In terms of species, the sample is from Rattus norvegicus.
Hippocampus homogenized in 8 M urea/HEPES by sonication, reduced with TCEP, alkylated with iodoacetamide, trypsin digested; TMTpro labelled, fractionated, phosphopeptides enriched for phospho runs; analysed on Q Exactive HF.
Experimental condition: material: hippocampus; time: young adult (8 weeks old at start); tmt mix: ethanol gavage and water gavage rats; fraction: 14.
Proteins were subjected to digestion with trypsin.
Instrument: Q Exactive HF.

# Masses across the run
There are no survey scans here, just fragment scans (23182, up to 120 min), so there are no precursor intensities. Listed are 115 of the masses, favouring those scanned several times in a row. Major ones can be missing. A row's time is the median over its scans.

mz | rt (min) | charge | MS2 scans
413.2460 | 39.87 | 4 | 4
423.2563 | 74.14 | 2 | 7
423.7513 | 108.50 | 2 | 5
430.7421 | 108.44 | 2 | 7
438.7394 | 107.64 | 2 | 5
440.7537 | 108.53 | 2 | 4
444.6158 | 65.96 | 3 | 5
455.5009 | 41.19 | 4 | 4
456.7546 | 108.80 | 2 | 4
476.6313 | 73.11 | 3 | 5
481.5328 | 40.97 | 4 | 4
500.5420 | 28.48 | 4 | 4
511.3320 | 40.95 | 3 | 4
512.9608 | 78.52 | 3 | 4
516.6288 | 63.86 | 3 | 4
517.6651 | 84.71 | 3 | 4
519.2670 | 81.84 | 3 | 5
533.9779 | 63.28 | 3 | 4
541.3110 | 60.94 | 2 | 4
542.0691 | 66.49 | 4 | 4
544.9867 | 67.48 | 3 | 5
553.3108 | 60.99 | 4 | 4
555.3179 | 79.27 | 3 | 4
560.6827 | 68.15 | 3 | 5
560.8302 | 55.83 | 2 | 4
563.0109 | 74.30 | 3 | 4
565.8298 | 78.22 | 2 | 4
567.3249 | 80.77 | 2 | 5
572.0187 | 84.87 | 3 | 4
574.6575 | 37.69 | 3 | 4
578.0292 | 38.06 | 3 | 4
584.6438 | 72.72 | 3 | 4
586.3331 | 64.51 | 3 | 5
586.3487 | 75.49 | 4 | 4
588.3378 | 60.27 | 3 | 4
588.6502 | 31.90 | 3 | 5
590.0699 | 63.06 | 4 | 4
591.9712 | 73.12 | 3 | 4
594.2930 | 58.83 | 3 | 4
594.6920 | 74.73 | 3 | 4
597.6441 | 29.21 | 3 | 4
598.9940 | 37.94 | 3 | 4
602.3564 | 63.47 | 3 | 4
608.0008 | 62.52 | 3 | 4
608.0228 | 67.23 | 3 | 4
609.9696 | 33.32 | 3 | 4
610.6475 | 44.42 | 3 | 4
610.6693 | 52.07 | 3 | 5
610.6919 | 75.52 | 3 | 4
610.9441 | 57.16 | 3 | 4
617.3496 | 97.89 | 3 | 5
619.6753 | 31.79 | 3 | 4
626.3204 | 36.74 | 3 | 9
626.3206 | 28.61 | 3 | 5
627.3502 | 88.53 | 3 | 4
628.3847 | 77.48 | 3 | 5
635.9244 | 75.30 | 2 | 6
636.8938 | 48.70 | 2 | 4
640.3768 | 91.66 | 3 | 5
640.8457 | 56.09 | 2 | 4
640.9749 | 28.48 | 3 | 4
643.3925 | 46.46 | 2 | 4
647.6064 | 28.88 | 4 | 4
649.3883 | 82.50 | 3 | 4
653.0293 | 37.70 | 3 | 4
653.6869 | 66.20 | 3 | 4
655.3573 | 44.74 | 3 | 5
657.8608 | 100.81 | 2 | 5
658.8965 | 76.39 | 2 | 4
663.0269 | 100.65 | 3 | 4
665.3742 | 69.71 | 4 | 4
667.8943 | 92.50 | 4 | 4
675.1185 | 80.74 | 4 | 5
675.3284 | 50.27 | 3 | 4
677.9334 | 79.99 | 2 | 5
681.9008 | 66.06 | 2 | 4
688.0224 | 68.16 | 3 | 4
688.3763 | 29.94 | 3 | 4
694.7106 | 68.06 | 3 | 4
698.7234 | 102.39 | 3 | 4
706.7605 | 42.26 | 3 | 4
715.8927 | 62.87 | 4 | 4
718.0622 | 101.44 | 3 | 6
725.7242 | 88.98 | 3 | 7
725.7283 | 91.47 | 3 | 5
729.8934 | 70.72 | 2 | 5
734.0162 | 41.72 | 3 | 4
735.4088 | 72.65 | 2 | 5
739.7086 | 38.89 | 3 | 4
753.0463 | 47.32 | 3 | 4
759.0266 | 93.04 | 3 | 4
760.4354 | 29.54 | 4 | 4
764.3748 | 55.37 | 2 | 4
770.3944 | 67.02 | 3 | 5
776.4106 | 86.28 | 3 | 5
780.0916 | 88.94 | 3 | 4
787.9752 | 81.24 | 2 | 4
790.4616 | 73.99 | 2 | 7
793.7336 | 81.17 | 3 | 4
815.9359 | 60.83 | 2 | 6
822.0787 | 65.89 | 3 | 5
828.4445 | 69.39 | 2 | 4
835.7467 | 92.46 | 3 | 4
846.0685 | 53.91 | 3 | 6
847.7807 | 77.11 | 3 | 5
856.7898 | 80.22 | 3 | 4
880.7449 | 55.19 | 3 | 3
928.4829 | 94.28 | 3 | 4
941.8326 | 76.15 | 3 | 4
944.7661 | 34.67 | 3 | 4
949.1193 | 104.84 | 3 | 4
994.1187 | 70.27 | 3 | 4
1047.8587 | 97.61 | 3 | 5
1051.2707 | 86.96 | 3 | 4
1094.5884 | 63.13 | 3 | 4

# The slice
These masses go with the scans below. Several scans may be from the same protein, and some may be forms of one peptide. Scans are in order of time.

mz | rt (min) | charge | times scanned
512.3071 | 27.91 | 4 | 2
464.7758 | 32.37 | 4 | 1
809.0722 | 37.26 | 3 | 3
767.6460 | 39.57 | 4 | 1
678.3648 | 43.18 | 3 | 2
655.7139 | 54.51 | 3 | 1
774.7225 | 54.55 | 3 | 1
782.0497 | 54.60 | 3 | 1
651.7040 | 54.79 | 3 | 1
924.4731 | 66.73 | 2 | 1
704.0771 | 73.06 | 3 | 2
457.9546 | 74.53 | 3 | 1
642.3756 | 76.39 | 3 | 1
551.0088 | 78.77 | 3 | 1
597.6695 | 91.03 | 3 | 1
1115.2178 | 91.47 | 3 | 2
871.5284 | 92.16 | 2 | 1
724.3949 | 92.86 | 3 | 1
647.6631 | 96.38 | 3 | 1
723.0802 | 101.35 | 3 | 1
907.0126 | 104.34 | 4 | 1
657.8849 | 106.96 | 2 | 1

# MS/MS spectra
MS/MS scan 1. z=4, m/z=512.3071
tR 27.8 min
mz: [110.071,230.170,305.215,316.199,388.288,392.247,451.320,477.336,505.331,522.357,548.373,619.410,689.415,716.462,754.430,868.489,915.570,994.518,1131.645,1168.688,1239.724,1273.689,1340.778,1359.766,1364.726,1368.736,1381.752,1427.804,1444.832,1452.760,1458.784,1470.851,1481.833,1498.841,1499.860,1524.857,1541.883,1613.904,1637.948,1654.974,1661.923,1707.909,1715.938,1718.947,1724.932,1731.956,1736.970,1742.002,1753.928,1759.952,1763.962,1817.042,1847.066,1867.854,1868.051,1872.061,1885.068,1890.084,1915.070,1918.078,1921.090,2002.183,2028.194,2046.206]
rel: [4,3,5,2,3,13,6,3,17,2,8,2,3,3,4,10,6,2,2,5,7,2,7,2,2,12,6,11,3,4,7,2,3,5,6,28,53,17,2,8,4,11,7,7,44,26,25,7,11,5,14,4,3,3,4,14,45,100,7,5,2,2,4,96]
Peptide: (tmtpro)-SIPSTANRPNRPK(tmtpro)
Conf.: confident
Protein: Calcium-activated potassium channel subunit alpha-1 (Kcnma1, Q62976)
Peak annotations: [(305.22, "whole tag"), (392.25, "b1"), (451.32, "y1"), (477.34, "a2"), (505.33, "b2"), (548.37, "y2"), (689.42, "b4"), (915.57, "y5"), (1131.65, "b8"), (1168.69, "y7-NH3"), (1239.72, "y8-NH3"), (1340.78, "y9-NH3"), (1427.80, "y10-NH3"), (1444.83, "y10"), (1470.85, "a11"), (1498.84, "b11"), (1524.86, "y11-NH3"), (1541.88, "y11"), (1637.95, "y12-NH3"), (1654.97, "y12"), (2046.21, "precursor")]

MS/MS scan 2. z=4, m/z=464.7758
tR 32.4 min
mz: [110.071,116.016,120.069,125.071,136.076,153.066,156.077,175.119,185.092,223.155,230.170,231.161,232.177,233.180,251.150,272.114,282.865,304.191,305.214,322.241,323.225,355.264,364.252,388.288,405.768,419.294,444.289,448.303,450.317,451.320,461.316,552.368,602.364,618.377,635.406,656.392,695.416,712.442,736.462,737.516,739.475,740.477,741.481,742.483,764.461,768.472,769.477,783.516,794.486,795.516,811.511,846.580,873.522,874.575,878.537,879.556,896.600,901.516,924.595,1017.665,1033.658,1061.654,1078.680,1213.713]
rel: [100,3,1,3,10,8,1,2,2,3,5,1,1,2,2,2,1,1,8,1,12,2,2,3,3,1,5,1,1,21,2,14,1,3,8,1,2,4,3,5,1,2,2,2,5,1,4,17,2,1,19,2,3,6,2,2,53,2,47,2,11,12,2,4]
Peptide: (tmtpro)-RPPGVLHC(cam)T(-h2o)TK(tmtpro)
Conf.: fairly confident
Protein: 2',3'-cyclic-nucleotide 3'-phosphodiesterase (Cnp, P13233)
Peak annotations: [(110.07, "imm. H"), (185.09, "T(-h2o)T internal"), (223.16, "LH-CO internal"), (231.16, "b1^2+"), (251.15, "LH internal"), (305.21, "whole tag"), (451.32, "y1"), (461.32, "b1"), (552.37, "y2"), (618.38, "y3-NH3"), (635.41, "y3"), (695.42, "b4-NH3"), (712.44, "b4"), (783.52, "a5"), (794.49, "b5-NH3"), (811.51, "b5"), (896.60, "a6"), (924.60, "b6"), (1033.66, "a7"), (1061.65, "b7")]

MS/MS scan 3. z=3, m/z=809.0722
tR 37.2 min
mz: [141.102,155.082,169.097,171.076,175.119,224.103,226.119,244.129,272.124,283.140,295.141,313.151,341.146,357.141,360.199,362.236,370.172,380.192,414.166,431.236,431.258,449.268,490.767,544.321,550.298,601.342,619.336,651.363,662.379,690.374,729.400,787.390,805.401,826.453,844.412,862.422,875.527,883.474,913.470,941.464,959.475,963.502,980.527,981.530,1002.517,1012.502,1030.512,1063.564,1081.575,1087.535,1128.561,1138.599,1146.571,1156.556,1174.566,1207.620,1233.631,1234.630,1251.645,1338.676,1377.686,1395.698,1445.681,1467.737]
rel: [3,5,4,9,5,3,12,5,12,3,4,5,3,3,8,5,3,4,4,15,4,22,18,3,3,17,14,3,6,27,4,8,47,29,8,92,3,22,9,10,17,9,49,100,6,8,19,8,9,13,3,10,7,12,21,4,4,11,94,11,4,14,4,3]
Peptide: (tmtpro)-GSP(ox)GADGPAGSP(ox)GTPGPQGIAGQR
Conf.: leaning
Protein: Collagen alpha-1(I) chain (Col1a1, P02454), if the peptide is right
Peak annotations: [(141.10, "PA-CO internal"), (155.08, "GP internal"), (169.10, "PA internal"), (171.08, "P(ox)G internal"), (175.12, "y1"), (226.12, "PQ internal"), (272.12, "P(ox)GT internal"), (283.14, "GPQ internal"), (313.15, "PAGS internal"), (341.15, "ADGP internal"), (357.14, "P(ox)GAD internal"), (360.20, "y3"), (362.24, "b1"), (380.19, "PGPQ internal"), (431.24, "y4"), (431.26, "b2-H2O"), (449.27, "b2"), (490.77, "y10^2+"), (544.32, "y5"), (550.30, "PGPQGI internal"), (601.34, "y6"), (619.34, "b4"), (662.38, "a5"), (690.37, "b5"), (729.40, "y7"), (787.39, "b6-H2O"), (805.40, "b6"), (826.45, "y8"), (844.41, "b7-H2O"), (862.42, "b7"), (883.47, "y9"), (941.46, "b8-H2O"), (959.48, "b8"), (963.50, "y10-NH3"), (980.53, "y10"), (1002.52, "a9"), (1012.50, "b9-H2O"), (1030.51, "b9"), (1063.56, "y11-H2O"), (1081.58, "y11"), (1087.54, "b10"), (1138.60, "y12"), (1146.57, "a11"), (1156.56, "b11-H2O"), (1174.57, "b11"), (1233.63, "y13-H2O"), (1251.65, "y13"), (1338.68, "y14"), (1377.69, "y15-H2O"), (1395.70, "y15"), (1445.68, "b14")]

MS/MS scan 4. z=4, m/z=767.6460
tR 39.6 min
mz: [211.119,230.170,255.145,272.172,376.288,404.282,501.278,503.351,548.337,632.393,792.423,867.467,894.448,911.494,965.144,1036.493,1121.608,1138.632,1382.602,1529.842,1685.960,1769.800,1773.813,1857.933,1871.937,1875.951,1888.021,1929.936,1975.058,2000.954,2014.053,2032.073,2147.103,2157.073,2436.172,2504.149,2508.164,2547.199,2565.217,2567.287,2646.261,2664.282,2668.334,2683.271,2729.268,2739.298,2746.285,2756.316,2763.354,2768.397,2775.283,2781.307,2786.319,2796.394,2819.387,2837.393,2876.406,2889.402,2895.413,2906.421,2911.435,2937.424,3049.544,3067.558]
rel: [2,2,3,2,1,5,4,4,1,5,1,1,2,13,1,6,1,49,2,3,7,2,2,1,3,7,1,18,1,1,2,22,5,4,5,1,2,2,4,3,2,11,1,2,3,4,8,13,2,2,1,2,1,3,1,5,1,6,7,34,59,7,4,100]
Peptide: (tmtpro)-VVEC(cam)EDGSSDK(tmtpro)DARPALETQPR
Conf.: confident
Protein: Family with sequence similarity 169, member A (Fam169a, A0A8I6G2A6)
Peak annotations: [(255.15, "y2-NH3"), (272.17, "y2"), (376.29, "a1"), (404.28, "b1"), (501.28, "y4"), (503.35, "b2"), (632.39, "b3"), (792.42, "b4"), (911.49, "y8"), (1036.49, "b6"), (1121.61, "y10-NH3"), (1138.63, "y10"), (1382.60, "b10"), (1685.96, "y12"), (1888.02, "y14"), (1929.94, "b12"), (1975.06, "y15"), (2000.95, "b13"), (2014.05, "y16-H2O"), (2032.07, "y16"), (2147.10, "y17"), (2157.07, "b14"), (2436.17, "y19"), (2547.20, "y20-H2O"), (2565.22, "y20"), (2567.29, "b18"), (2646.26, "y21-H2O"), (2664.28, "y21"), (2668.33, "b19"), (2768.40, "a20"), (2796.39, "b20"), (2876.41, "b21-NH3"), (3067.56, "precursor")]

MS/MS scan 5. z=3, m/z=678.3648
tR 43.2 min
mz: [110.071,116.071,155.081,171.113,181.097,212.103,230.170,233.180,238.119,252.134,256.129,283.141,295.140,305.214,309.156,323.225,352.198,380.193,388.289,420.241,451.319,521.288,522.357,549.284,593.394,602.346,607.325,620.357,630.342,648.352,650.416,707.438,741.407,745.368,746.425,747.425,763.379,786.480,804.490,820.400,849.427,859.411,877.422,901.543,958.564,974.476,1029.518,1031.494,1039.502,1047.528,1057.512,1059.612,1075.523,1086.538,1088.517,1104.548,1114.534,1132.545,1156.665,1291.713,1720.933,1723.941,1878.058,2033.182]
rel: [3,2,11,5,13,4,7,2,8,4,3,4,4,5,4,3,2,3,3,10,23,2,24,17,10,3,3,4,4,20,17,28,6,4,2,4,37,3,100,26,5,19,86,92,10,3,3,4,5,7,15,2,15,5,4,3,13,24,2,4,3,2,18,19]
Peptide: (tmtpro)-DEVDGGPTGPPGGAAK(tmtpro)
Conf.: confident
Protein: Cell cycle control protein 50A (Tmem30a, Q6AY41)
Peak annotations: [(155.08, "GP internal"), (212.10, "GGP internal"), (238.12, "GPT-H2O internal"), (252.13, "GPP internal"), (256.13, "GPT internal"), (283.14, "PGGA internal"), (305.21, "whole tag"), (309.16, "GPPG internal"), (380.19, "PPGGA internal"), (420.24, "b1"), (451.32, "y1"), (521.29, "a2"), (522.36, "y2"), (549.28, "b2"), (593.39, "y3"), (620.36, "a3"), (630.34, "b3-H2O"), (648.35, "b3"), (650.42, "y4"), (707.44, "y5"), (745.37, "b4-H2O"), (763.38, "b4"), (804.49, "y6"), (820.40, "b5"), (849.43, "a6"), (859.41, "b6-H2O"), (877.42, "b6"), (901.54, "y7"), (958.56, "y8"), (974.48, "b7"), (1047.53, "a8"), (1057.51, "b8-H2O"), (1059.61, "y9"), (1075.52, "b8"), (1104.55, "a9"), (1114.53, "b9-H2O"), (1132.55, "b9"), (1156.67, "y10")]

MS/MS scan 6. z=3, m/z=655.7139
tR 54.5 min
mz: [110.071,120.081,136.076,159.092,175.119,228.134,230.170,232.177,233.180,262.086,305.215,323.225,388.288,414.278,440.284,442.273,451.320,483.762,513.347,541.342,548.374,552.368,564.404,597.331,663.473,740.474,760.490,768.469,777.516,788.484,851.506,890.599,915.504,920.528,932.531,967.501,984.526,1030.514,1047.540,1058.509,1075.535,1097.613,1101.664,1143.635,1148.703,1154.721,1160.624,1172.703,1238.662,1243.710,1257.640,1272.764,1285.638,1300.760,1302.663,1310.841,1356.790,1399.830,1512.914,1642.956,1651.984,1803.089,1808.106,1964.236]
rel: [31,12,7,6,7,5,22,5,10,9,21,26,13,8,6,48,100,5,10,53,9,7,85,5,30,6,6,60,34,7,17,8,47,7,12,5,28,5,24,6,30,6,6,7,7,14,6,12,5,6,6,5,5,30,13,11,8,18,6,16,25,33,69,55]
Peptide: (tmtpro)-HVINM(ox)C(cam)LNVIK(tmtpro)
Conf.: confident
Protein: COP9 signalosome complex subunit 1 (Gps1, P97834)
Peak annotations: [(110.07, "imm. H"), (228.13, "IN internal"), (262.09, "NM(ox) internal"), (305.22, "whole tag"), (414.28, "a1"), (440.28, "LNVI internal"), (442.27, "b1"), (451.32, "y1"), (513.35, "a2"), (541.34, "b2"), (564.40, "y2"), (663.47, "y3"), (740.47, "a4"), (760.49, "y4-NH3"), (768.47, "b4"), (777.52, "y4"), (851.51, "b5-CH4SO"), (890.60, "y5"), (915.50, "b5"), (1047.54, "a6"), (1058.51, "b6-NH3"), (1075.54, "b6"), (1238.66, "b8-CH4SO"), (1285.64, "b8-NH3"), (1302.66, "b8")]

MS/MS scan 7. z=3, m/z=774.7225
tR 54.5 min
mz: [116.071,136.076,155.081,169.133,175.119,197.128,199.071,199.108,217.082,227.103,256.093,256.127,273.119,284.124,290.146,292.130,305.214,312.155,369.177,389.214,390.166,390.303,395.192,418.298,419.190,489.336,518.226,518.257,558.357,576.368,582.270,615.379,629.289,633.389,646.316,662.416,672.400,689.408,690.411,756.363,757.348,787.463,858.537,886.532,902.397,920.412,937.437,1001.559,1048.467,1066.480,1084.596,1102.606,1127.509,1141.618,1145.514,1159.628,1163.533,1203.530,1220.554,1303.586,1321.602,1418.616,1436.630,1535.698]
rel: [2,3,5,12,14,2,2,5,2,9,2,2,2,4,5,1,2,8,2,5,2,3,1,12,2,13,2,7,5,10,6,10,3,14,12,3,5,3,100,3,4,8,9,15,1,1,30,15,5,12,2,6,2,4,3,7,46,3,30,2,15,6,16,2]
Peptide: (tmtpro)-LASGGPVDTGPEYQQEVDR
Conf.: confident
Protein: ATP synthase peripheral stalk subunit F6, mitochondrial (Atp5pf, P21571)
Peak annotations: [(136.08, "imm. Y"), (155.08, "GP internal"), (169.13, "PV-CO internal"), (175.12, "y1"), (197.13, "PV internal"), (199.07, "DT-H2O internal"), (199.11, "PE-CO internal"), (217.08, "DT internal"), (227.10, "PE internal"), (273.12, "y2-NH3"), (284.12, "GPE internal"), (290.15, "y2"), (292.13, "YQ internal"), (305.21, "whole tag"), (312.16, "PVD internal"), (369.18, "GPVD internal"), (389.21, "y3"), (390.17, "PEY internal"), (390.30, "a1"), (418.30, "b1"), (489.34, "b2"), (518.23, "PEYQ internal"), (518.26, "y4"), (558.36, "b3-H2O"), (576.37, "b3"), (582.27, "y9^2+"), (615.38, "b4-H2O"), (629.29, "y5-NH3"), (633.39, "b4"), (646.32, "y5"), (662.42, "a5"), (672.40, "b5-H2O"), (690.41, "b5"), (756.36, "y6-H2O"), (757.35, "y6-NH3"), (787.46, "b6"), (858.54, "a7"), (886.53, "b7"), (920.41, "y7-NH3"), (937.44, "y7"), (1001.56, "b8"), (1048.47, "y8-H2O"), (1066.48, "y8"), (1084.60, "b9-H2O"), (1102.61, "b9"), (1141.62, "b10-H2O"), (1145.51, "y9-H2O"), (1159.63, "b10"), (1163.53, "y9"), (1203.53, "y10-NH3"), (1220.55, "y10"), (1303.59, "y11-H2O"), (1321.60, "y11"), (1418.62, "y12-H2O"), (1436.63, "y12"), (1535.70, "y13")]

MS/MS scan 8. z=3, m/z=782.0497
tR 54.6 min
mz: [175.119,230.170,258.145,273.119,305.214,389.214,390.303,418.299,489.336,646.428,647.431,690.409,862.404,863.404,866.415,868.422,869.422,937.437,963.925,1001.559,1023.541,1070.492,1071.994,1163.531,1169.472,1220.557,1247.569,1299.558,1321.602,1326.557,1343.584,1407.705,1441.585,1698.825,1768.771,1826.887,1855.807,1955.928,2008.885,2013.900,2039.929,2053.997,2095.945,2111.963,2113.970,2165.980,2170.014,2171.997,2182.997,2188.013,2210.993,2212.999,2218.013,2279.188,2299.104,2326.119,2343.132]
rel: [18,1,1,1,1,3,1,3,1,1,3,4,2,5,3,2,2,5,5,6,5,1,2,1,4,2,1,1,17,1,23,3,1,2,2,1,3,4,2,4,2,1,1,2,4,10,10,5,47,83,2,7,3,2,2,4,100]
Compared with scan 7, the neutral mass is about 21.98 Da heavier. The peaks in common include scan 7's b2, b5, y1, y3, y7, y9, y10 and y11. Shifted by that mass: scan 7's b8 to 1023.54.
Peptide: (tmtpro)-LASGGPVDTGPEYQQEVDR, carrying a sodium ion in place of a proton (+21.982 Da) at an undetermined site
Conf.: fairly confident
Protein: ATP synthase peripheral stalk subunit F6, mitochondrial (Atp5pf, P21571)
Peak annotations: [(175.12, "y1"), (273.12, "y2-NH3"), (305.21, "whole tag"), (389.21, "y3"), (390.30, "a1"), (418.30, "b1"), (489.34, "b2"), (690.41, "b5"), (937.44, "y7"), (963.93, "y18^2+"), (1023.54, "b8"), (1163.53, "y9"), (1220.56, "y10"), (1321.60, "y11"), (1407.71, "b12"), (1441.59, "y12-NH3"), (1698.83, "b14"), (1768.77, "y16"), (1826.89, "b15"), (1855.81, "y17"), (1955.93, "b16"), (2170.01, "b18")]

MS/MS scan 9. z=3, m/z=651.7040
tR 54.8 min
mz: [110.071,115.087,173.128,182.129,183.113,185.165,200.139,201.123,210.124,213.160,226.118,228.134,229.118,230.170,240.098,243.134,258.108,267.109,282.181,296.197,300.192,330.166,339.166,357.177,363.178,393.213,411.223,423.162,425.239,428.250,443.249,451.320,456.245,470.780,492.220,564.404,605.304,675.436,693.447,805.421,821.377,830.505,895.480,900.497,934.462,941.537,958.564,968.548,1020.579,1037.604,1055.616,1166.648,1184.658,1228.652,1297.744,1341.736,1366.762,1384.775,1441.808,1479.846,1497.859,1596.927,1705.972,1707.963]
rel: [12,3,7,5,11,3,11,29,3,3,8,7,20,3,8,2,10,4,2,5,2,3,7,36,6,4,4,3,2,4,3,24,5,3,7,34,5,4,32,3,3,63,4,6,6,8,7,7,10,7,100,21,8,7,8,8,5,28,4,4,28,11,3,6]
Peptide: VEQVLSLEPQHELK(tmtpro)
Conf.: confident
Protein: Vesicle-associated membrane protein-associated protein B (Vapb, Q9Z269)
Peak annotations: [(110.07, "imm. H"), (185.17, "VL-CO internal"), (200.14, "QV-CO internal"), (201.12, "a2"), (213.16, "VL internal"), (226.12, "PQ internal"), (228.13, "QV internal"), (229.12, "b2"), (240.10, "EQ-H2O internal"), (243.13, "LE internal"), (258.11, "EQ internal"), (267.11, "HE internal"), (282.18, "VLS-H2O internal"), (300.19, "VLS internal"), (330.17, "SLE internal"), (339.17, "b3-H2O"), (357.18, "b3"), (363.18, "PQH internal"), (428.25, "a4"), (443.25, "LSLE internal"), (451.32, "y1"), (456.25, "b4"), (470.78, "y5-H2O^2+"), (492.22, "EPQH internal"), (564.40, "y2"), (605.30, "PQHEL internal"), (675.44, "y3-H2O"), (693.45, "y3"), (830.51, "y4"), (941.54, "y5-NH3"), (958.56, "y5"), (1037.60, "y6-H2O"), (1055.62, "y6"), (1166.65, "y7-H2O"), (1184.66, "y7"), (1297.74, "y8"), (1366.76, "y9-H2O"), (1384.78, "y9"), (1479.85, "y10-H2O"), (1497.86, "y10"), (1596.93, "y11"), (1707.96, "y12-NH3")]

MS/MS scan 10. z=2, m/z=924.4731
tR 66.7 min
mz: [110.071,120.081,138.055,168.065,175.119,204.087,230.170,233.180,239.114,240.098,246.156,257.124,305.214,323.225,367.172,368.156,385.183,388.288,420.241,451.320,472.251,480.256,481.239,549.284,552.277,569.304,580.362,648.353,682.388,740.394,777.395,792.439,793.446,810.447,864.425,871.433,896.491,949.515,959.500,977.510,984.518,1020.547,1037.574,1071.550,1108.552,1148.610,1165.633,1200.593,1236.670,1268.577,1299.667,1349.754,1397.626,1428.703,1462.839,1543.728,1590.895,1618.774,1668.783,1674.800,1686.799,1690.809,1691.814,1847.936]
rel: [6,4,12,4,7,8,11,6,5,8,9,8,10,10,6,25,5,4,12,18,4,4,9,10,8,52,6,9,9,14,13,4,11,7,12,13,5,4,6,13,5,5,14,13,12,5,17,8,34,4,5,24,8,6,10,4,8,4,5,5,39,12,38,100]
Peptide: (tmtpro)-DEVESLMC(cam)EK(tmtpro)
Conf.: confident
Protein: Serine/threonine-protein kinase N1 (Pkn1, Q63433)
Peak annotations: [(305.21, "whole tag"), (420.24, "b1"), (451.32, "y1"), (549.28, "b2"), (580.36, "y2"), (648.35, "b3"), (740.39, "y3"), (777.40, "b4"), (864.43, "b5"), (871.43, "y4"), (949.52, "a6"), (959.50, "b6-H2O"), (977.51, "b6"), (984.52, "y5"), (1071.55, "y6"), (1108.55, "b7"), (1200.59, "y7"), (1268.58, "b8"), (1299.67, "y8"), (1397.63, "b9"), (1428.70, "y9"), (1847.94, "precursor")]

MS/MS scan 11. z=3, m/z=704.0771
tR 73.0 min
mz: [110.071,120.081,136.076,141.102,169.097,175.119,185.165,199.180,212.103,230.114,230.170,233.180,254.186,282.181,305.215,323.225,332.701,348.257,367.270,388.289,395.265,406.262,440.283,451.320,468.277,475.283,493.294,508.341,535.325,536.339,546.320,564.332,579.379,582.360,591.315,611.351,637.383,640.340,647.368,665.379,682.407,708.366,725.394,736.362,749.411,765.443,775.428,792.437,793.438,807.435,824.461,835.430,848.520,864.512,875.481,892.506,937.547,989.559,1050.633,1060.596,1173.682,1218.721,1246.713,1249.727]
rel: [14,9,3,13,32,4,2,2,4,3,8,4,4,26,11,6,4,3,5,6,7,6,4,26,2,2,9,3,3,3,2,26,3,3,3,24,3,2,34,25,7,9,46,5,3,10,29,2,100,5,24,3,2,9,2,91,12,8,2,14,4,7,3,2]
Peptide: (tmtpro)-TSATQVPALLVNC(cam)K(tmtpro)
Conf.: confident
Protein: Nuclear receptor interacting protein 2 (Nrip2, A0A8I6APM8)
Peak annotations: [(141.10, "PA-CO internal"), (169.10, "PA internal"), (212.10, "TQ-H2O internal"), (230.11, "TQ internal"), (282.18, "PAL internal"), (305.22, "whole tag"), (395.27, "PALL internal"), (406.26, "b1"), (451.32, "y1"), (475.28, "b2-H2O"), (493.29, "b2"), (536.34, "a3"), (546.32, "b3-H2O"), (564.33, "b3"), (611.35, "y2"), (637.38, "a4"), (647.37, "b4-H2O"), (665.38, "b4"), (708.37, "y3-NH3"), (725.39, "y3"), (765.44, "y11-NH3^2+"), (775.43, "b5-H2O"), (793.44, "b5"), (807.44, "y4-NH3"), (824.46, "y4"), (864.51, "a6"), (875.48, "b6-NH3"), (892.51, "b6"), (937.55, "y5"), (989.56, "b7"), (1050.63, "y6"), (1060.60, "b8"), (1173.68, "b9"), (1218.72, "y8")]

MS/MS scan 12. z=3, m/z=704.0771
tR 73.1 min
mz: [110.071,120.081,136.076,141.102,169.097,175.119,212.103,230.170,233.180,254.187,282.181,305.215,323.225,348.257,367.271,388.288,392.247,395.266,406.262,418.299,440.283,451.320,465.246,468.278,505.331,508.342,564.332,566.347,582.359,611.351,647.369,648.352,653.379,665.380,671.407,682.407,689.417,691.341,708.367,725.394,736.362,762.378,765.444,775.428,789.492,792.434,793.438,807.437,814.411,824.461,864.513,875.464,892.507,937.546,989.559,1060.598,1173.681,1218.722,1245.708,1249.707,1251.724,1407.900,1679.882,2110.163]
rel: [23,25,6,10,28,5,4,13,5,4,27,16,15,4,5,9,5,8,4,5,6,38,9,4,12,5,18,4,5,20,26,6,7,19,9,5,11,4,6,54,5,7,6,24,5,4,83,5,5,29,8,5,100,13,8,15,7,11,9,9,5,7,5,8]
The same precursor as scan 11 and at about the same time. The peaks in common include that scan's b8, b9, y1, y2, y3, y4, y5 and y8.
Peptide: (tmtpro)-TSATQVPALLVNC(cam)K(tmtpro)
Conf.: confident
Protein: Nuclear receptor interacting protein 2 (Nrip2, A0A8I6APM8)
Peak annotations: [(141.10, "PA-CO internal"), (169.10, "PA internal"), (282.18, "PAL internal"), (305.22, "whole tag"), (395.27, "PALL internal"), (406.26, "b1"), (451.32, "y1"), (564.33, "b3"), (611.35, "y2"), (647.37, "b4-H2O"), (665.38, "b4"), (708.37, "y3-NH3"), (725.39, "y3"), (765.44, "y11-NH3^2+"), (775.43, "b5-H2O"), (793.44, "b5"), (807.44, "y4-NH3"), (824.46, "y4"), (864.51, "a6"), (892.51, "b6"), (937.55, "y5"), (989.56, "b7"), (1060.60, "b8"), (1173.68, "b9"), (1218.72, "y8")]

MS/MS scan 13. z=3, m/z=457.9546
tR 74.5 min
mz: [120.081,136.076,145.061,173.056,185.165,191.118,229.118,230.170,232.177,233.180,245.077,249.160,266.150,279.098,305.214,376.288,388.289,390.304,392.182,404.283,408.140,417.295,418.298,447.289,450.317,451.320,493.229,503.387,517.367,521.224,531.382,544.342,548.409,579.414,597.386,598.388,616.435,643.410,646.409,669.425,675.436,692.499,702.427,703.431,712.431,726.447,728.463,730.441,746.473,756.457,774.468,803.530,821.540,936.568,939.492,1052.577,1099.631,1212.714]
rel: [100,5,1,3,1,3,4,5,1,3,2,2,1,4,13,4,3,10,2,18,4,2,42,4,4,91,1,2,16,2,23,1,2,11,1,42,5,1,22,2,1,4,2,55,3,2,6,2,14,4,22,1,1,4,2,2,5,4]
Peptide: (tmtpro)-LLDGAFK(tmtpro)
Conf.: confident
Protein: Cytoplasmic linker associated protein 1 (Clasp1, A0A8I6AEZ5)
Peak annotations: [(120.08, "imm. F"), (145.06, "DG-CO internal"), (173.06, "DG internal"), (229.12, "LD internal"), (305.21, "whole tag"), (390.30, "a1"), (418.30, "b1"), (451.32, "y1"), (503.39, "a2"), (531.38, "b2"), (598.39, "y2"), (646.41, "b3"), (669.43, "y3"), (675.44, "a4"), (703.43, "b4"), (726.45, "y4"), (746.47, "a5"), (756.46, "b5-H2O"), (774.47, "b5")]

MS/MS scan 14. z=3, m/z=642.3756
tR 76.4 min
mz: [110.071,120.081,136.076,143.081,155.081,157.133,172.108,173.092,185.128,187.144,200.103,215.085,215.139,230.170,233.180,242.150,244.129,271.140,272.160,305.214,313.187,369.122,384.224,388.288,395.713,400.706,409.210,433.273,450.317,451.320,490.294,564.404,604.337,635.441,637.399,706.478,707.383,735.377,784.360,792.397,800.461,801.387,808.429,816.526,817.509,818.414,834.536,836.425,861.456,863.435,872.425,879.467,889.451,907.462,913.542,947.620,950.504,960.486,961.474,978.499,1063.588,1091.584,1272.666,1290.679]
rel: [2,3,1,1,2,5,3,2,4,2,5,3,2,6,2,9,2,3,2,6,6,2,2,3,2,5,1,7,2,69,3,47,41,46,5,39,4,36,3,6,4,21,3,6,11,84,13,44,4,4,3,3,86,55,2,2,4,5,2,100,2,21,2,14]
Peptide: (tmtpro)-QGNMTAALQAALK(tmtpro)
Conf.: confident
Protein: Actin-related protein 2/3 complex subunit 5 (Arpc5, Q4KLF8)
Peak annotations: [(143.08, "AA internal"), (155.08, "TA-H2O internal"), (157.13, "AL-CO internal"), (172.11, "QA-CO internal"), (173.09, "TA internal"), (185.13, "AL internal"), (200.10, "QA internal"), (242.15, "LQ internal"), (244.13, "TAA internal"), (271.14, "QAA internal"), (305.21, "whole tag"), (313.19, "ALQ internal"), (384.22, "AALQ internal"), (433.27, "b1"), (451.32, "y1"), (490.29, "b2"), (564.40, "y2"), (604.34, "b3"), (635.44, "y3"), (706.48, "y4"), (707.38, "a4"), (735.38, "b4"), (808.43, "a5"), (817.51, "y5-NH3"), (818.41, "b5-H2O"), (834.54, "y5"), (836.43, "b5"), (879.47, "a6"), (889.45, "b6-H2O"), (907.46, "b6"), (947.62, "y6"), (950.50, "a7"), (960.49, "b7-H2O"), (961.47, "b7-NH3"), (978.50, "b7"), (1063.59, "a8"), (1091.58, "b8"), (1272.67, "b10-H2O"), (1290.68, "b10")]

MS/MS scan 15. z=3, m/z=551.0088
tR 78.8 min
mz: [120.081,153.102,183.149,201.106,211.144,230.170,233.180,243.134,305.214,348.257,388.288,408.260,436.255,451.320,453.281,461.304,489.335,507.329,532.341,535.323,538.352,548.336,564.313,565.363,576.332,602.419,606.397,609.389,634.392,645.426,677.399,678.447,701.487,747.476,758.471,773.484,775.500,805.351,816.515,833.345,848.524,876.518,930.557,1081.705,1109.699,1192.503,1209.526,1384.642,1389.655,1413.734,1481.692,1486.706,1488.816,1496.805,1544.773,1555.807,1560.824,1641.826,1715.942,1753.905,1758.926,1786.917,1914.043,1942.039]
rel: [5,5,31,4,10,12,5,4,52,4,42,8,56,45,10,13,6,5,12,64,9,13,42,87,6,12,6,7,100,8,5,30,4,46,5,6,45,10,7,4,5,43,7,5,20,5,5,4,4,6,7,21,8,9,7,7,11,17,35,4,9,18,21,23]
Peptide: (tmtpro)-MVVLEPLNK(tmtpro)
Conf.: confident
Protein: Transient receptor potential cation channel subfamily V member 2 (Trpv2, Q9WUD2)
Peak annotations: [(183.15, "PL-CO internal"), (211.14, "PL internal"), (243.13, "LE internal"), (305.21, "whole tag"), (408.26, "a1"), (436.26, "b1"), (451.32, "y1"), (507.33, "a2"), (535.32, "b2"), (548.34, "y2-NH3"), (565.36, "y2"), (606.40, "a3"), (634.39, "b3"), (678.45, "y3"), (747.48, "b4"), (758.47, "y4-NH3"), (775.50, "y4"), (848.52, "a5"), (876.52, "b5")]

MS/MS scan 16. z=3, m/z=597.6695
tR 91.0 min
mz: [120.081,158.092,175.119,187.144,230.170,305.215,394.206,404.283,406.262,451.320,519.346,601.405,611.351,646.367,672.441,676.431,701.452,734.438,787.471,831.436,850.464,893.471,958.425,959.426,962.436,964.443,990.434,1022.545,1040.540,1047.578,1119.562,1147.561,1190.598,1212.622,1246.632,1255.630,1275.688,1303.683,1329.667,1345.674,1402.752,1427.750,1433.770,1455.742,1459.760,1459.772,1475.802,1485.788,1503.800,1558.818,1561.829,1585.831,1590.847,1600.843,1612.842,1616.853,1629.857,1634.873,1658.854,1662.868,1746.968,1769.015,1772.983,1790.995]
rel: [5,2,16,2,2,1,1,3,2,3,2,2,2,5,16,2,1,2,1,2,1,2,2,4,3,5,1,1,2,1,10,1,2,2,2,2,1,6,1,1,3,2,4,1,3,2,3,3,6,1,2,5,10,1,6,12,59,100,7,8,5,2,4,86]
Peptide: (tmtpro)-TLSQFTDALVTIR with a sodium ion in place of a proton (+21.982 Da) (unlocalised)
Conf.: fairly confident
Protein: [Pyruvate dehydrogenase (acetyl-transferring)] kinase isozyme 2, mitochondrial (Pdk2, Q64536)
Peak annotations: [(120.08, "imm. F"), (158.09, "y1-NH3"), (175.12, "y1"), (305.22, "whole tag"), (406.26, "b1"), (519.35, "b2"), (601.41, "y5"), (672.44, "y6"), (734.44, "b4"), (893.47, "y8-NH3"), (1040.54, "y9-NH3"), (1119.56, "b7"), (1190.60, "b8"), (1255.63, "y11-NH3"), (1275.69, "a9"), (1303.68, "b9"), (1402.75, "b10"), (1475.80, "a11"), (1485.79, "b11-H2O"), (1503.80, "b11"), (1791.00, "precursor")]

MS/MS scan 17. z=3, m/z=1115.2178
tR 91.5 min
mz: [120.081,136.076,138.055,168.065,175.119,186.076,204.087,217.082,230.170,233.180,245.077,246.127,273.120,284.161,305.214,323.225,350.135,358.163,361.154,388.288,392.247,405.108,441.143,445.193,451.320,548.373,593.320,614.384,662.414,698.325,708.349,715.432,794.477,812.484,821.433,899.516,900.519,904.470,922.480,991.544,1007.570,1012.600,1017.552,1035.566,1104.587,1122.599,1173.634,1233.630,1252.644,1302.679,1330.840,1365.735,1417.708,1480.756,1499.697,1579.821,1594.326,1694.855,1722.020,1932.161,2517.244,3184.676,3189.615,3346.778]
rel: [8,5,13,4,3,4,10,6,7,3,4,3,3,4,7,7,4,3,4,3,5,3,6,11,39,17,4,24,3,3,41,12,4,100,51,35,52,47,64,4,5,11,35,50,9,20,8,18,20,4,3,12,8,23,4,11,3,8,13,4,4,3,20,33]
Peptide: (tmtpro)-SNSDITISELDVDSFDEC(cam)ISPTYK(tmtpro)
Conf.: confident
Protein: Signal-induced proliferation-associated 1-like protein 1 (Sipa1l1, O35412)
Peak annotations: [(120.08, "imm. F"), (136.08, "imm. Y"), (217.08, "SE internal"), (245.08, "DE internal"), (305.21, "whole tag"), (350.14, "DSF internal"), (358.16, "ELD internal"), (361.15, "C(cam)IS internal"), (392.25, "b1"), (405.11, "DEC(cam) internal"), (445.19, "SELD internal"), (451.32, "y1"), (593.32, "b3"), (614.38, "y2"), (708.35, "b4"), (715.43, "y3"), (794.48, "y4-H2O"), (812.48, "y4"), (821.43, "b5"), (899.52, "y5"), (904.47, "b6-H2O"), (922.48, "b6"), (1007.57, "a7"), (1012.60, "y6"), (1017.55, "b7-H2O"), (1035.57, "b7"), (1104.59, "b8-H2O"), (1122.60, "b8"), (1233.63, "b9-H2O")]

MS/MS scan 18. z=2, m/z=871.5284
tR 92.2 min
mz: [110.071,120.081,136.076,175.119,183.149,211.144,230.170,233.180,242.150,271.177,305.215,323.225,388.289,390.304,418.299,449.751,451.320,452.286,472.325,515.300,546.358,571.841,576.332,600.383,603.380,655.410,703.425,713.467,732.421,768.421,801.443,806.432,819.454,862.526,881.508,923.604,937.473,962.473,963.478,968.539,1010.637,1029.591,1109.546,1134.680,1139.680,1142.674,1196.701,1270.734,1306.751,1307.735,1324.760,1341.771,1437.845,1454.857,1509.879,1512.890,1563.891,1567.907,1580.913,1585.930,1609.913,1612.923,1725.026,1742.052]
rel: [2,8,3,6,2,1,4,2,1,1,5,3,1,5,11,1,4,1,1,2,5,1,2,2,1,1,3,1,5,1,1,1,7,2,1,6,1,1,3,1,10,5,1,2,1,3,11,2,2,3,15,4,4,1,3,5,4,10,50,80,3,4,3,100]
Peptide: (tmtpro)-LQGESPLLQALIR
Conf.: confident
Protein: Nuclear receptor interacting protein 2 (Nrip2, A0A8I6APM8)
Peak annotations: [(175.12, "y1"), (271.18, "y2-NH3"), (305.22, "whole tag"), (390.30, "a1"), (418.30, "b1"), (452.29, "PLLQ internal"), (472.33, "y4"), (546.36, "b2"), (600.38, "y5"), (603.38, "b3"), (713.47, "y6"), (732.42, "b4"), (801.44, "b5-H2O"), (819.45, "b5"), (862.53, "precursor-H2O^2+"), (923.60, "y8"), (1010.64, "y9"), (1029.59, "b7"), (1139.68, "y10"), (1142.67, "b8"), (1196.70, "y11"), (1270.73, "b9"), (1306.75, "y12-H2O"), (1307.74, "y12-NH3"), (1324.76, "y12"), (1341.77, "b10"), (1454.86, "b11"), (1742.05, "precursor")]

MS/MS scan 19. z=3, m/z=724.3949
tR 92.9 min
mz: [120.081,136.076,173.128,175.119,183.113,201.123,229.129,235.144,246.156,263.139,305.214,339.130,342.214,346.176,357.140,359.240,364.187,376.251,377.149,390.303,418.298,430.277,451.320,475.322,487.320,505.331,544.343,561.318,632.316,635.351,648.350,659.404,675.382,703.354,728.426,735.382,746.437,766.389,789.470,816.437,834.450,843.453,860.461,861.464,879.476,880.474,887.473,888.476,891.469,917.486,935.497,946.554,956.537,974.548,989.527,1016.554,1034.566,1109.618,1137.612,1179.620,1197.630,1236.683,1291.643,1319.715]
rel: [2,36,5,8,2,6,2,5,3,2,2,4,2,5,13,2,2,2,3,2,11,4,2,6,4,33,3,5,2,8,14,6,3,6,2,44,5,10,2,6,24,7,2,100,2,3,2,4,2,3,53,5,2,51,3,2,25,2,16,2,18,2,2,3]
Peptide: (tmtpro)-LSPGSDIYVTVSSMALAR
Conf.: confident
Protein: Signal-induced proliferation-associated 1-like protein 1 (Sipa1l1, O35412)
Peak annotations: [(136.08, "imm. Y"), (173.13, "VT-CO internal"), (175.12, "y1"), (183.11, "VT-H2O internal"), (201.12, "VT internal"), (229.13, "y2-NH3"), (235.14, "YV-CO internal"), (246.16, "y2"), (263.14, "YV internal"), (305.21, "whole tag"), (342.21, "y3-NH3"), (346.18, "YVT-H2O internal"), (357.14, "PGSD internal"), (359.24, "y3"), (364.19, "YVT internal"), (377.15, "SSMA internal"), (390.30, "a1"), (418.30, "b1"), (430.28, "y4"), (487.32, "b2-H2O"), (505.33, "b2"), (561.32, "y5"), (648.35, "y6"), (659.40, "b4"), (728.43, "b5-H2O"), (735.38, "y7"), (746.44, "b5"), (816.44, "y8-H2O"), (834.45, "y8"), (843.45, "b6-H2O"), (861.46, "b6"), (917.49, "y9-H2O"), (935.50, "y9"), (946.55, "a7"), (956.54, "b7-H2O"), (974.55, "b7"), (1016.55, "y10-H2O"), (1034.57, "y10"), (1109.62, "a8"), (1137.61, "b8"), (1179.62, "y11-H2O"), (1197.63, "y11"), (1236.68, "b9"), (1319.72, "b10-H2O")]
Likely interfering peptide: (tmtpro)-AVC(cam)MLSNTTAIAEAWAR [z=3] - b2 475.32, y5 632.32, b3 635.35, y6 703.35, b4 766.39, b5 879.48, y8 887.47

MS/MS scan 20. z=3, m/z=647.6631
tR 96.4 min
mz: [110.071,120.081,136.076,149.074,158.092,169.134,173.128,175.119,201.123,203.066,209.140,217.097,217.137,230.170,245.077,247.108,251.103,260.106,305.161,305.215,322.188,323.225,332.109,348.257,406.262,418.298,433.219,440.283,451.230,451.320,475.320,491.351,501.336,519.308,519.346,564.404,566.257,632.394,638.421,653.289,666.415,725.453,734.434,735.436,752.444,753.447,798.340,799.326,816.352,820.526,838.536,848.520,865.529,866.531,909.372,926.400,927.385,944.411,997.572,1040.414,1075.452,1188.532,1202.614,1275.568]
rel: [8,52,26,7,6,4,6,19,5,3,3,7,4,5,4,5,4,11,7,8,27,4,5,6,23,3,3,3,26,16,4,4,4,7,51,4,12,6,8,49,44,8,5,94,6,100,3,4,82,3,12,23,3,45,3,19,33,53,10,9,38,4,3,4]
Peptide: (tmtpro)-TLFSLMQYSDEFR
Conf.: confident
Protein: Integrin subunit alpha D (Itgam, A0A0G2K4L8)
Peak annotations: [(120.08, "imm. F"), (136.08, "imm. Y"), (158.09, "y1-NH3"), (173.13, "SL-CO internal"), (175.12, "y1"), (201.12, "SL internal"), (203.07, "SD internal"), (245.08, "DE internal"), (251.10, "YS internal"), (260.11, "MQ internal"), (305.16, "y2-NH3"), (305.22, "whole tag"), (322.19, "y2"), (332.11, "SDE internal"), (406.26, "b1"), (433.22, "y3-H2O"), (451.23, "y3"), (491.35, "a2"), (501.34, "b2-H2O"), (519.35, "b2"), (566.26, "y4"), (638.42, "a3"), (653.29, "y5"), (666.42, "b3"), (725.45, "a4"), (735.44, "b4-H2O"), (753.45, "b4"), (798.34, "y6-H2O"), (799.33, "y6-NH3"), (816.35, "y6"), (838.54, "a5"), (848.52, "b5-H2O"), (866.53, "b5"), (926.40, "y7-H2O"), (927.39, "y7-NH3"), (944.41, "y7"), (997.57, "b6"), (1075.45, "y8"), (1188.53, "y9"), (1275.57, "y10")]

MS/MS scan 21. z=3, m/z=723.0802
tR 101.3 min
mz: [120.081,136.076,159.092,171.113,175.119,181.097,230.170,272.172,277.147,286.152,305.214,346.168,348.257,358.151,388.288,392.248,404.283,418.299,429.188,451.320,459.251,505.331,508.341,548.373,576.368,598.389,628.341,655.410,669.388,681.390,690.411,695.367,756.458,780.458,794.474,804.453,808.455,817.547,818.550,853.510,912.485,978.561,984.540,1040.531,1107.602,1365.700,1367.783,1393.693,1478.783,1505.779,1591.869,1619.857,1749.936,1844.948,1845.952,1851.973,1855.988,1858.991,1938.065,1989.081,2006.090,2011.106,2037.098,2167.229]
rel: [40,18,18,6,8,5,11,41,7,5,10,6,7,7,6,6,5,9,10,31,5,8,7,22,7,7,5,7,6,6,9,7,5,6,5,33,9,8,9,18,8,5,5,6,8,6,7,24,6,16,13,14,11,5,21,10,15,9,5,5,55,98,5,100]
Peptide: (tmtpro)-LSAFGEYVAEILPK(tmtpro) with a sodium ion in place of a proton (+21.982 Da); the site is not settled
Conf.: fairly confident
Protein: NADH dehydrogenase [ubiquinone] iron-sulfur protein 3, mitochondrial (Ndufs3, D3ZG43)
Peak annotations: [(120.08, "imm. F"), (136.08, "imm. Y"), (305.21, "whole tag"), (418.30, "b1"), (451.32, "y1"), (505.33, "b2"), (548.37, "y2"), (576.37, "b3"), (780.46, "b5"), (1365.70, "a10"), (1393.69, "b10"), (1591.87, "y11"), (1619.86, "b12"), (1749.94, "y13"), (2167.23, "precursor")]

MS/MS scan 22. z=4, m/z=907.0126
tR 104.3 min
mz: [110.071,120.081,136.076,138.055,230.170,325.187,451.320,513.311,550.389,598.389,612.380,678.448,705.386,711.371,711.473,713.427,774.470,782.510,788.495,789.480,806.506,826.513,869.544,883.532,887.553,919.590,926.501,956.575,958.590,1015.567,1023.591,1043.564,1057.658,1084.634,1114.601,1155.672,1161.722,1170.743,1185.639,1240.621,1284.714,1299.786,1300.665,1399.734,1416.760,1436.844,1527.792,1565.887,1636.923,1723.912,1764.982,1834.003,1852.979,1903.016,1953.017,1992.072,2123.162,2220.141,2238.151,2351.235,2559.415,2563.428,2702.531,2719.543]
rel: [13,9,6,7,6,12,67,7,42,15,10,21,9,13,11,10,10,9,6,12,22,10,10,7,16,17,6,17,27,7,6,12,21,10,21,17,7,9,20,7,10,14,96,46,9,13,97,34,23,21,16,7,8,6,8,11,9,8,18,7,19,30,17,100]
Peptide: (tmtpro)-AHVTLGC(cam)AADVQPVQTGLDLLEILQQVK(tmtpro)
Conf.: confident
Protein: 2',3'-cyclic-nucleotide 3'-phosphodiesterase (Cnp, P13233)
Peak annotations: [(110.07, "imm. H"), (325.19, "VQP internal"), (451.32, "y1"), (513.31, "b2"), (550.39, "y2"), (612.38, "b3"), (678.45, "y3"), (713.43, "b4"), (788.50, "y4-H2O"), (789.48, "y4-NH3"), (806.51, "y4"), (826.51, "b5"), (883.53, "b6"), (919.59, "y5"), (1015.57, "a7"), (1043.56, "b7"), (1114.60, "b8"), (1161.72, "y7"), (1185.64, "b9"), (1300.67, "b10"), (1399.73, "b11"), (1527.79, "b12"), (1723.91, "b14"), (1953.02, "b16"), (2220.14, "b19-H2O"), (2238.15, "b19"), (2351.24, "b20")]

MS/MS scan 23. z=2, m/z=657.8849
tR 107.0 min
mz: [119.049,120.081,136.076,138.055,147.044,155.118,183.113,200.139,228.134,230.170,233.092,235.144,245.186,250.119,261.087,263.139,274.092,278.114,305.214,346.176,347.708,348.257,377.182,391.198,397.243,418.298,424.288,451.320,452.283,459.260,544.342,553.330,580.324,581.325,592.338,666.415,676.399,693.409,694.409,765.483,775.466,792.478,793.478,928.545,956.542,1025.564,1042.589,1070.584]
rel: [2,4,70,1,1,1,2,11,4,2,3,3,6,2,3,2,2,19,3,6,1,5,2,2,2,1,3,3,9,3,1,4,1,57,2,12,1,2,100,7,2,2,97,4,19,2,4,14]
Peptide: (tmtpro)-FEIVYNLL
Conf.: confident
Protein: NADH dehydrogenase [ubiquinone] iron-sulfur protein 3, mitochondrial (Ndufs3, D3ZG43)
Peak annotations: [(120.08, "imm. F"), (136.08, "imm. Y"), (200.14, "NL-CO internal"), (228.13, "NL internal"), (235.14, "VY-CO internal"), (245.19, "y2"), (250.12, "YN-CO internal"), (263.14, "VY internal"), (278.11, "YN internal"), (305.21, "whole tag"), (377.18, "VYN internal"), (391.20, "YNL internal"), (424.29, "a1"), (452.28, "b1"), (553.33, "a2"), (581.33, "b2"), (666.42, "a3"), (676.40, "b3-H2O"), (694.41, "b3"), (765.48, "a4"), (775.47, "b4-H2O"), (793.48, "b4"), (928.55, "a5"), (956.54, "b5"), (1042.59, "a6"), (1070.58, "b6")]

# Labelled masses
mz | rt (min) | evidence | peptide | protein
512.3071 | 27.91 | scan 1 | (tmtpro)-SIPSTANRPNRPK(tmtpro) | Kcnma1
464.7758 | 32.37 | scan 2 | (tmtpro)-RPPGVLHC(cam)T(-h2o)TK(tmtpro) | Cnp
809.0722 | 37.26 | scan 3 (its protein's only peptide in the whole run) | (tmtpro)-GSP(ox)GADGPAGSP(ox)GTPGPQGIAGQR (uncertain) | Col1a1, if the peptide is right (rests on one peptide)
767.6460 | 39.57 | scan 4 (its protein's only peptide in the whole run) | (tmtpro)-VVEC(cam)EDGSSDK(tmtpro)DARPALETQPR | Fam169a (rests on one peptide)
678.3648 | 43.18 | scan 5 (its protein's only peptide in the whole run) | (tmtpro)-DEVDGGPTGPPGGAAK(tmtpro) | Tmem30a (rests on one peptide)
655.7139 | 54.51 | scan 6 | (tmtpro)-HVINM(ox)C(cam)LNVIK(tmtpro) | Gps1
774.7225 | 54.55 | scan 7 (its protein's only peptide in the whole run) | (tmtpro)-LASGGPVDTGPEYQQEVDR | Atp5pf (rests on one peptide)
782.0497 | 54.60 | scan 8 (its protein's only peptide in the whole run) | (tmtpro)-LASGGPVDTGPEYQQEVDR with a sodium ion in place of a proton (+21.982 Da); the site is not settled | Atp5pf (rests on one peptide)
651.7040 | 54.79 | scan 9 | VEQVLSLEPQHELK(tmtpro) | Vapb
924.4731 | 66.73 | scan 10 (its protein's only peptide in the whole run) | (tmtpro)-DEVESLMC(cam)EK(tmtpro) | Pkn1 (rests on one peptide)
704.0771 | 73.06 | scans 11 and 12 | (tmtpro)-TSATQVPALLVNC(cam)K(tmtpro) | Nrip2
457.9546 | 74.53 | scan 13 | (tmtpro)-LLDGAFK(tmtpro) | Clasp1
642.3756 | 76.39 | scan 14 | (tmtpro)-QGNMTAALQAALK(tmtpro) | Arpc5
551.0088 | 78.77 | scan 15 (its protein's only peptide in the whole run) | (tmtpro)-MVVLEPLNK(tmtpro) | Trpv2 (rests on one peptide)
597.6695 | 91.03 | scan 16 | (tmtpro)-TLSQFTDALVTIR with a sodium ion in place of a proton (+21.982 Da) (unlocalised) | Pdk2
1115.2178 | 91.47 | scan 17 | (tmtpro)-SNSDITISELDVDSFDEC(cam)ISPTYK(tmtpro) | Sipa1l1
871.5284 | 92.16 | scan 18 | (tmtpro)-LQGESPLLQALIR | Nrip2
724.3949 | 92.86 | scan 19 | (tmtpro)-LSPGSDIYVTVSSMALAR | Sipa1l1
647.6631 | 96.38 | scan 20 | (tmtpro)-TLFSLMQYSDEFR | Itgam
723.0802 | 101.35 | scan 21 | (tmtpro)-LSAFGEYVAEILPK(tmtpro) with a sodium ion in place of a proton (+21.982 Da); the site is not settled | Ndufs3
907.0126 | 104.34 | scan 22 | (tmtpro)-AHVTLGC(cam)AADVQPVQTGLDLLEILQQVK(tmtpro) | Cnp
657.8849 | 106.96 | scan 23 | (tmtpro)-FEIVYNLL | Ndufs3

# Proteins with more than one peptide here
- Scans 2 and 22: 2 peptides of 2',3'-cyclic-nucleotide 3'-phosphodiesterase (Cnp, P13233). These scans cover residues 244-254 and 328-355 of its 420 residues.
- Scans 11, 12 and 18: 2 peptides of Nuclear receptor interacting protein 2 (Nrip2, A0A8I6APM8). These scans cover residues 81-93 and 100-113 of its 229 residues.
- Scans 17 and 19: 2 peptides of Signal-induced proliferation-associated 1-like protein 1 (Sipa1l1, O35412). These scans cover residues 174-197 and 1165-1182 of its 1822 residues.
- Scans 21 and 23: 2 peptides of NADH dehydrogenase [ubiquinone] iron-sulfur protein 3, mitochondrial (Ndufs3, D3ZG43). These scans cover residues 139-152 and 207-214 of its 345 residues.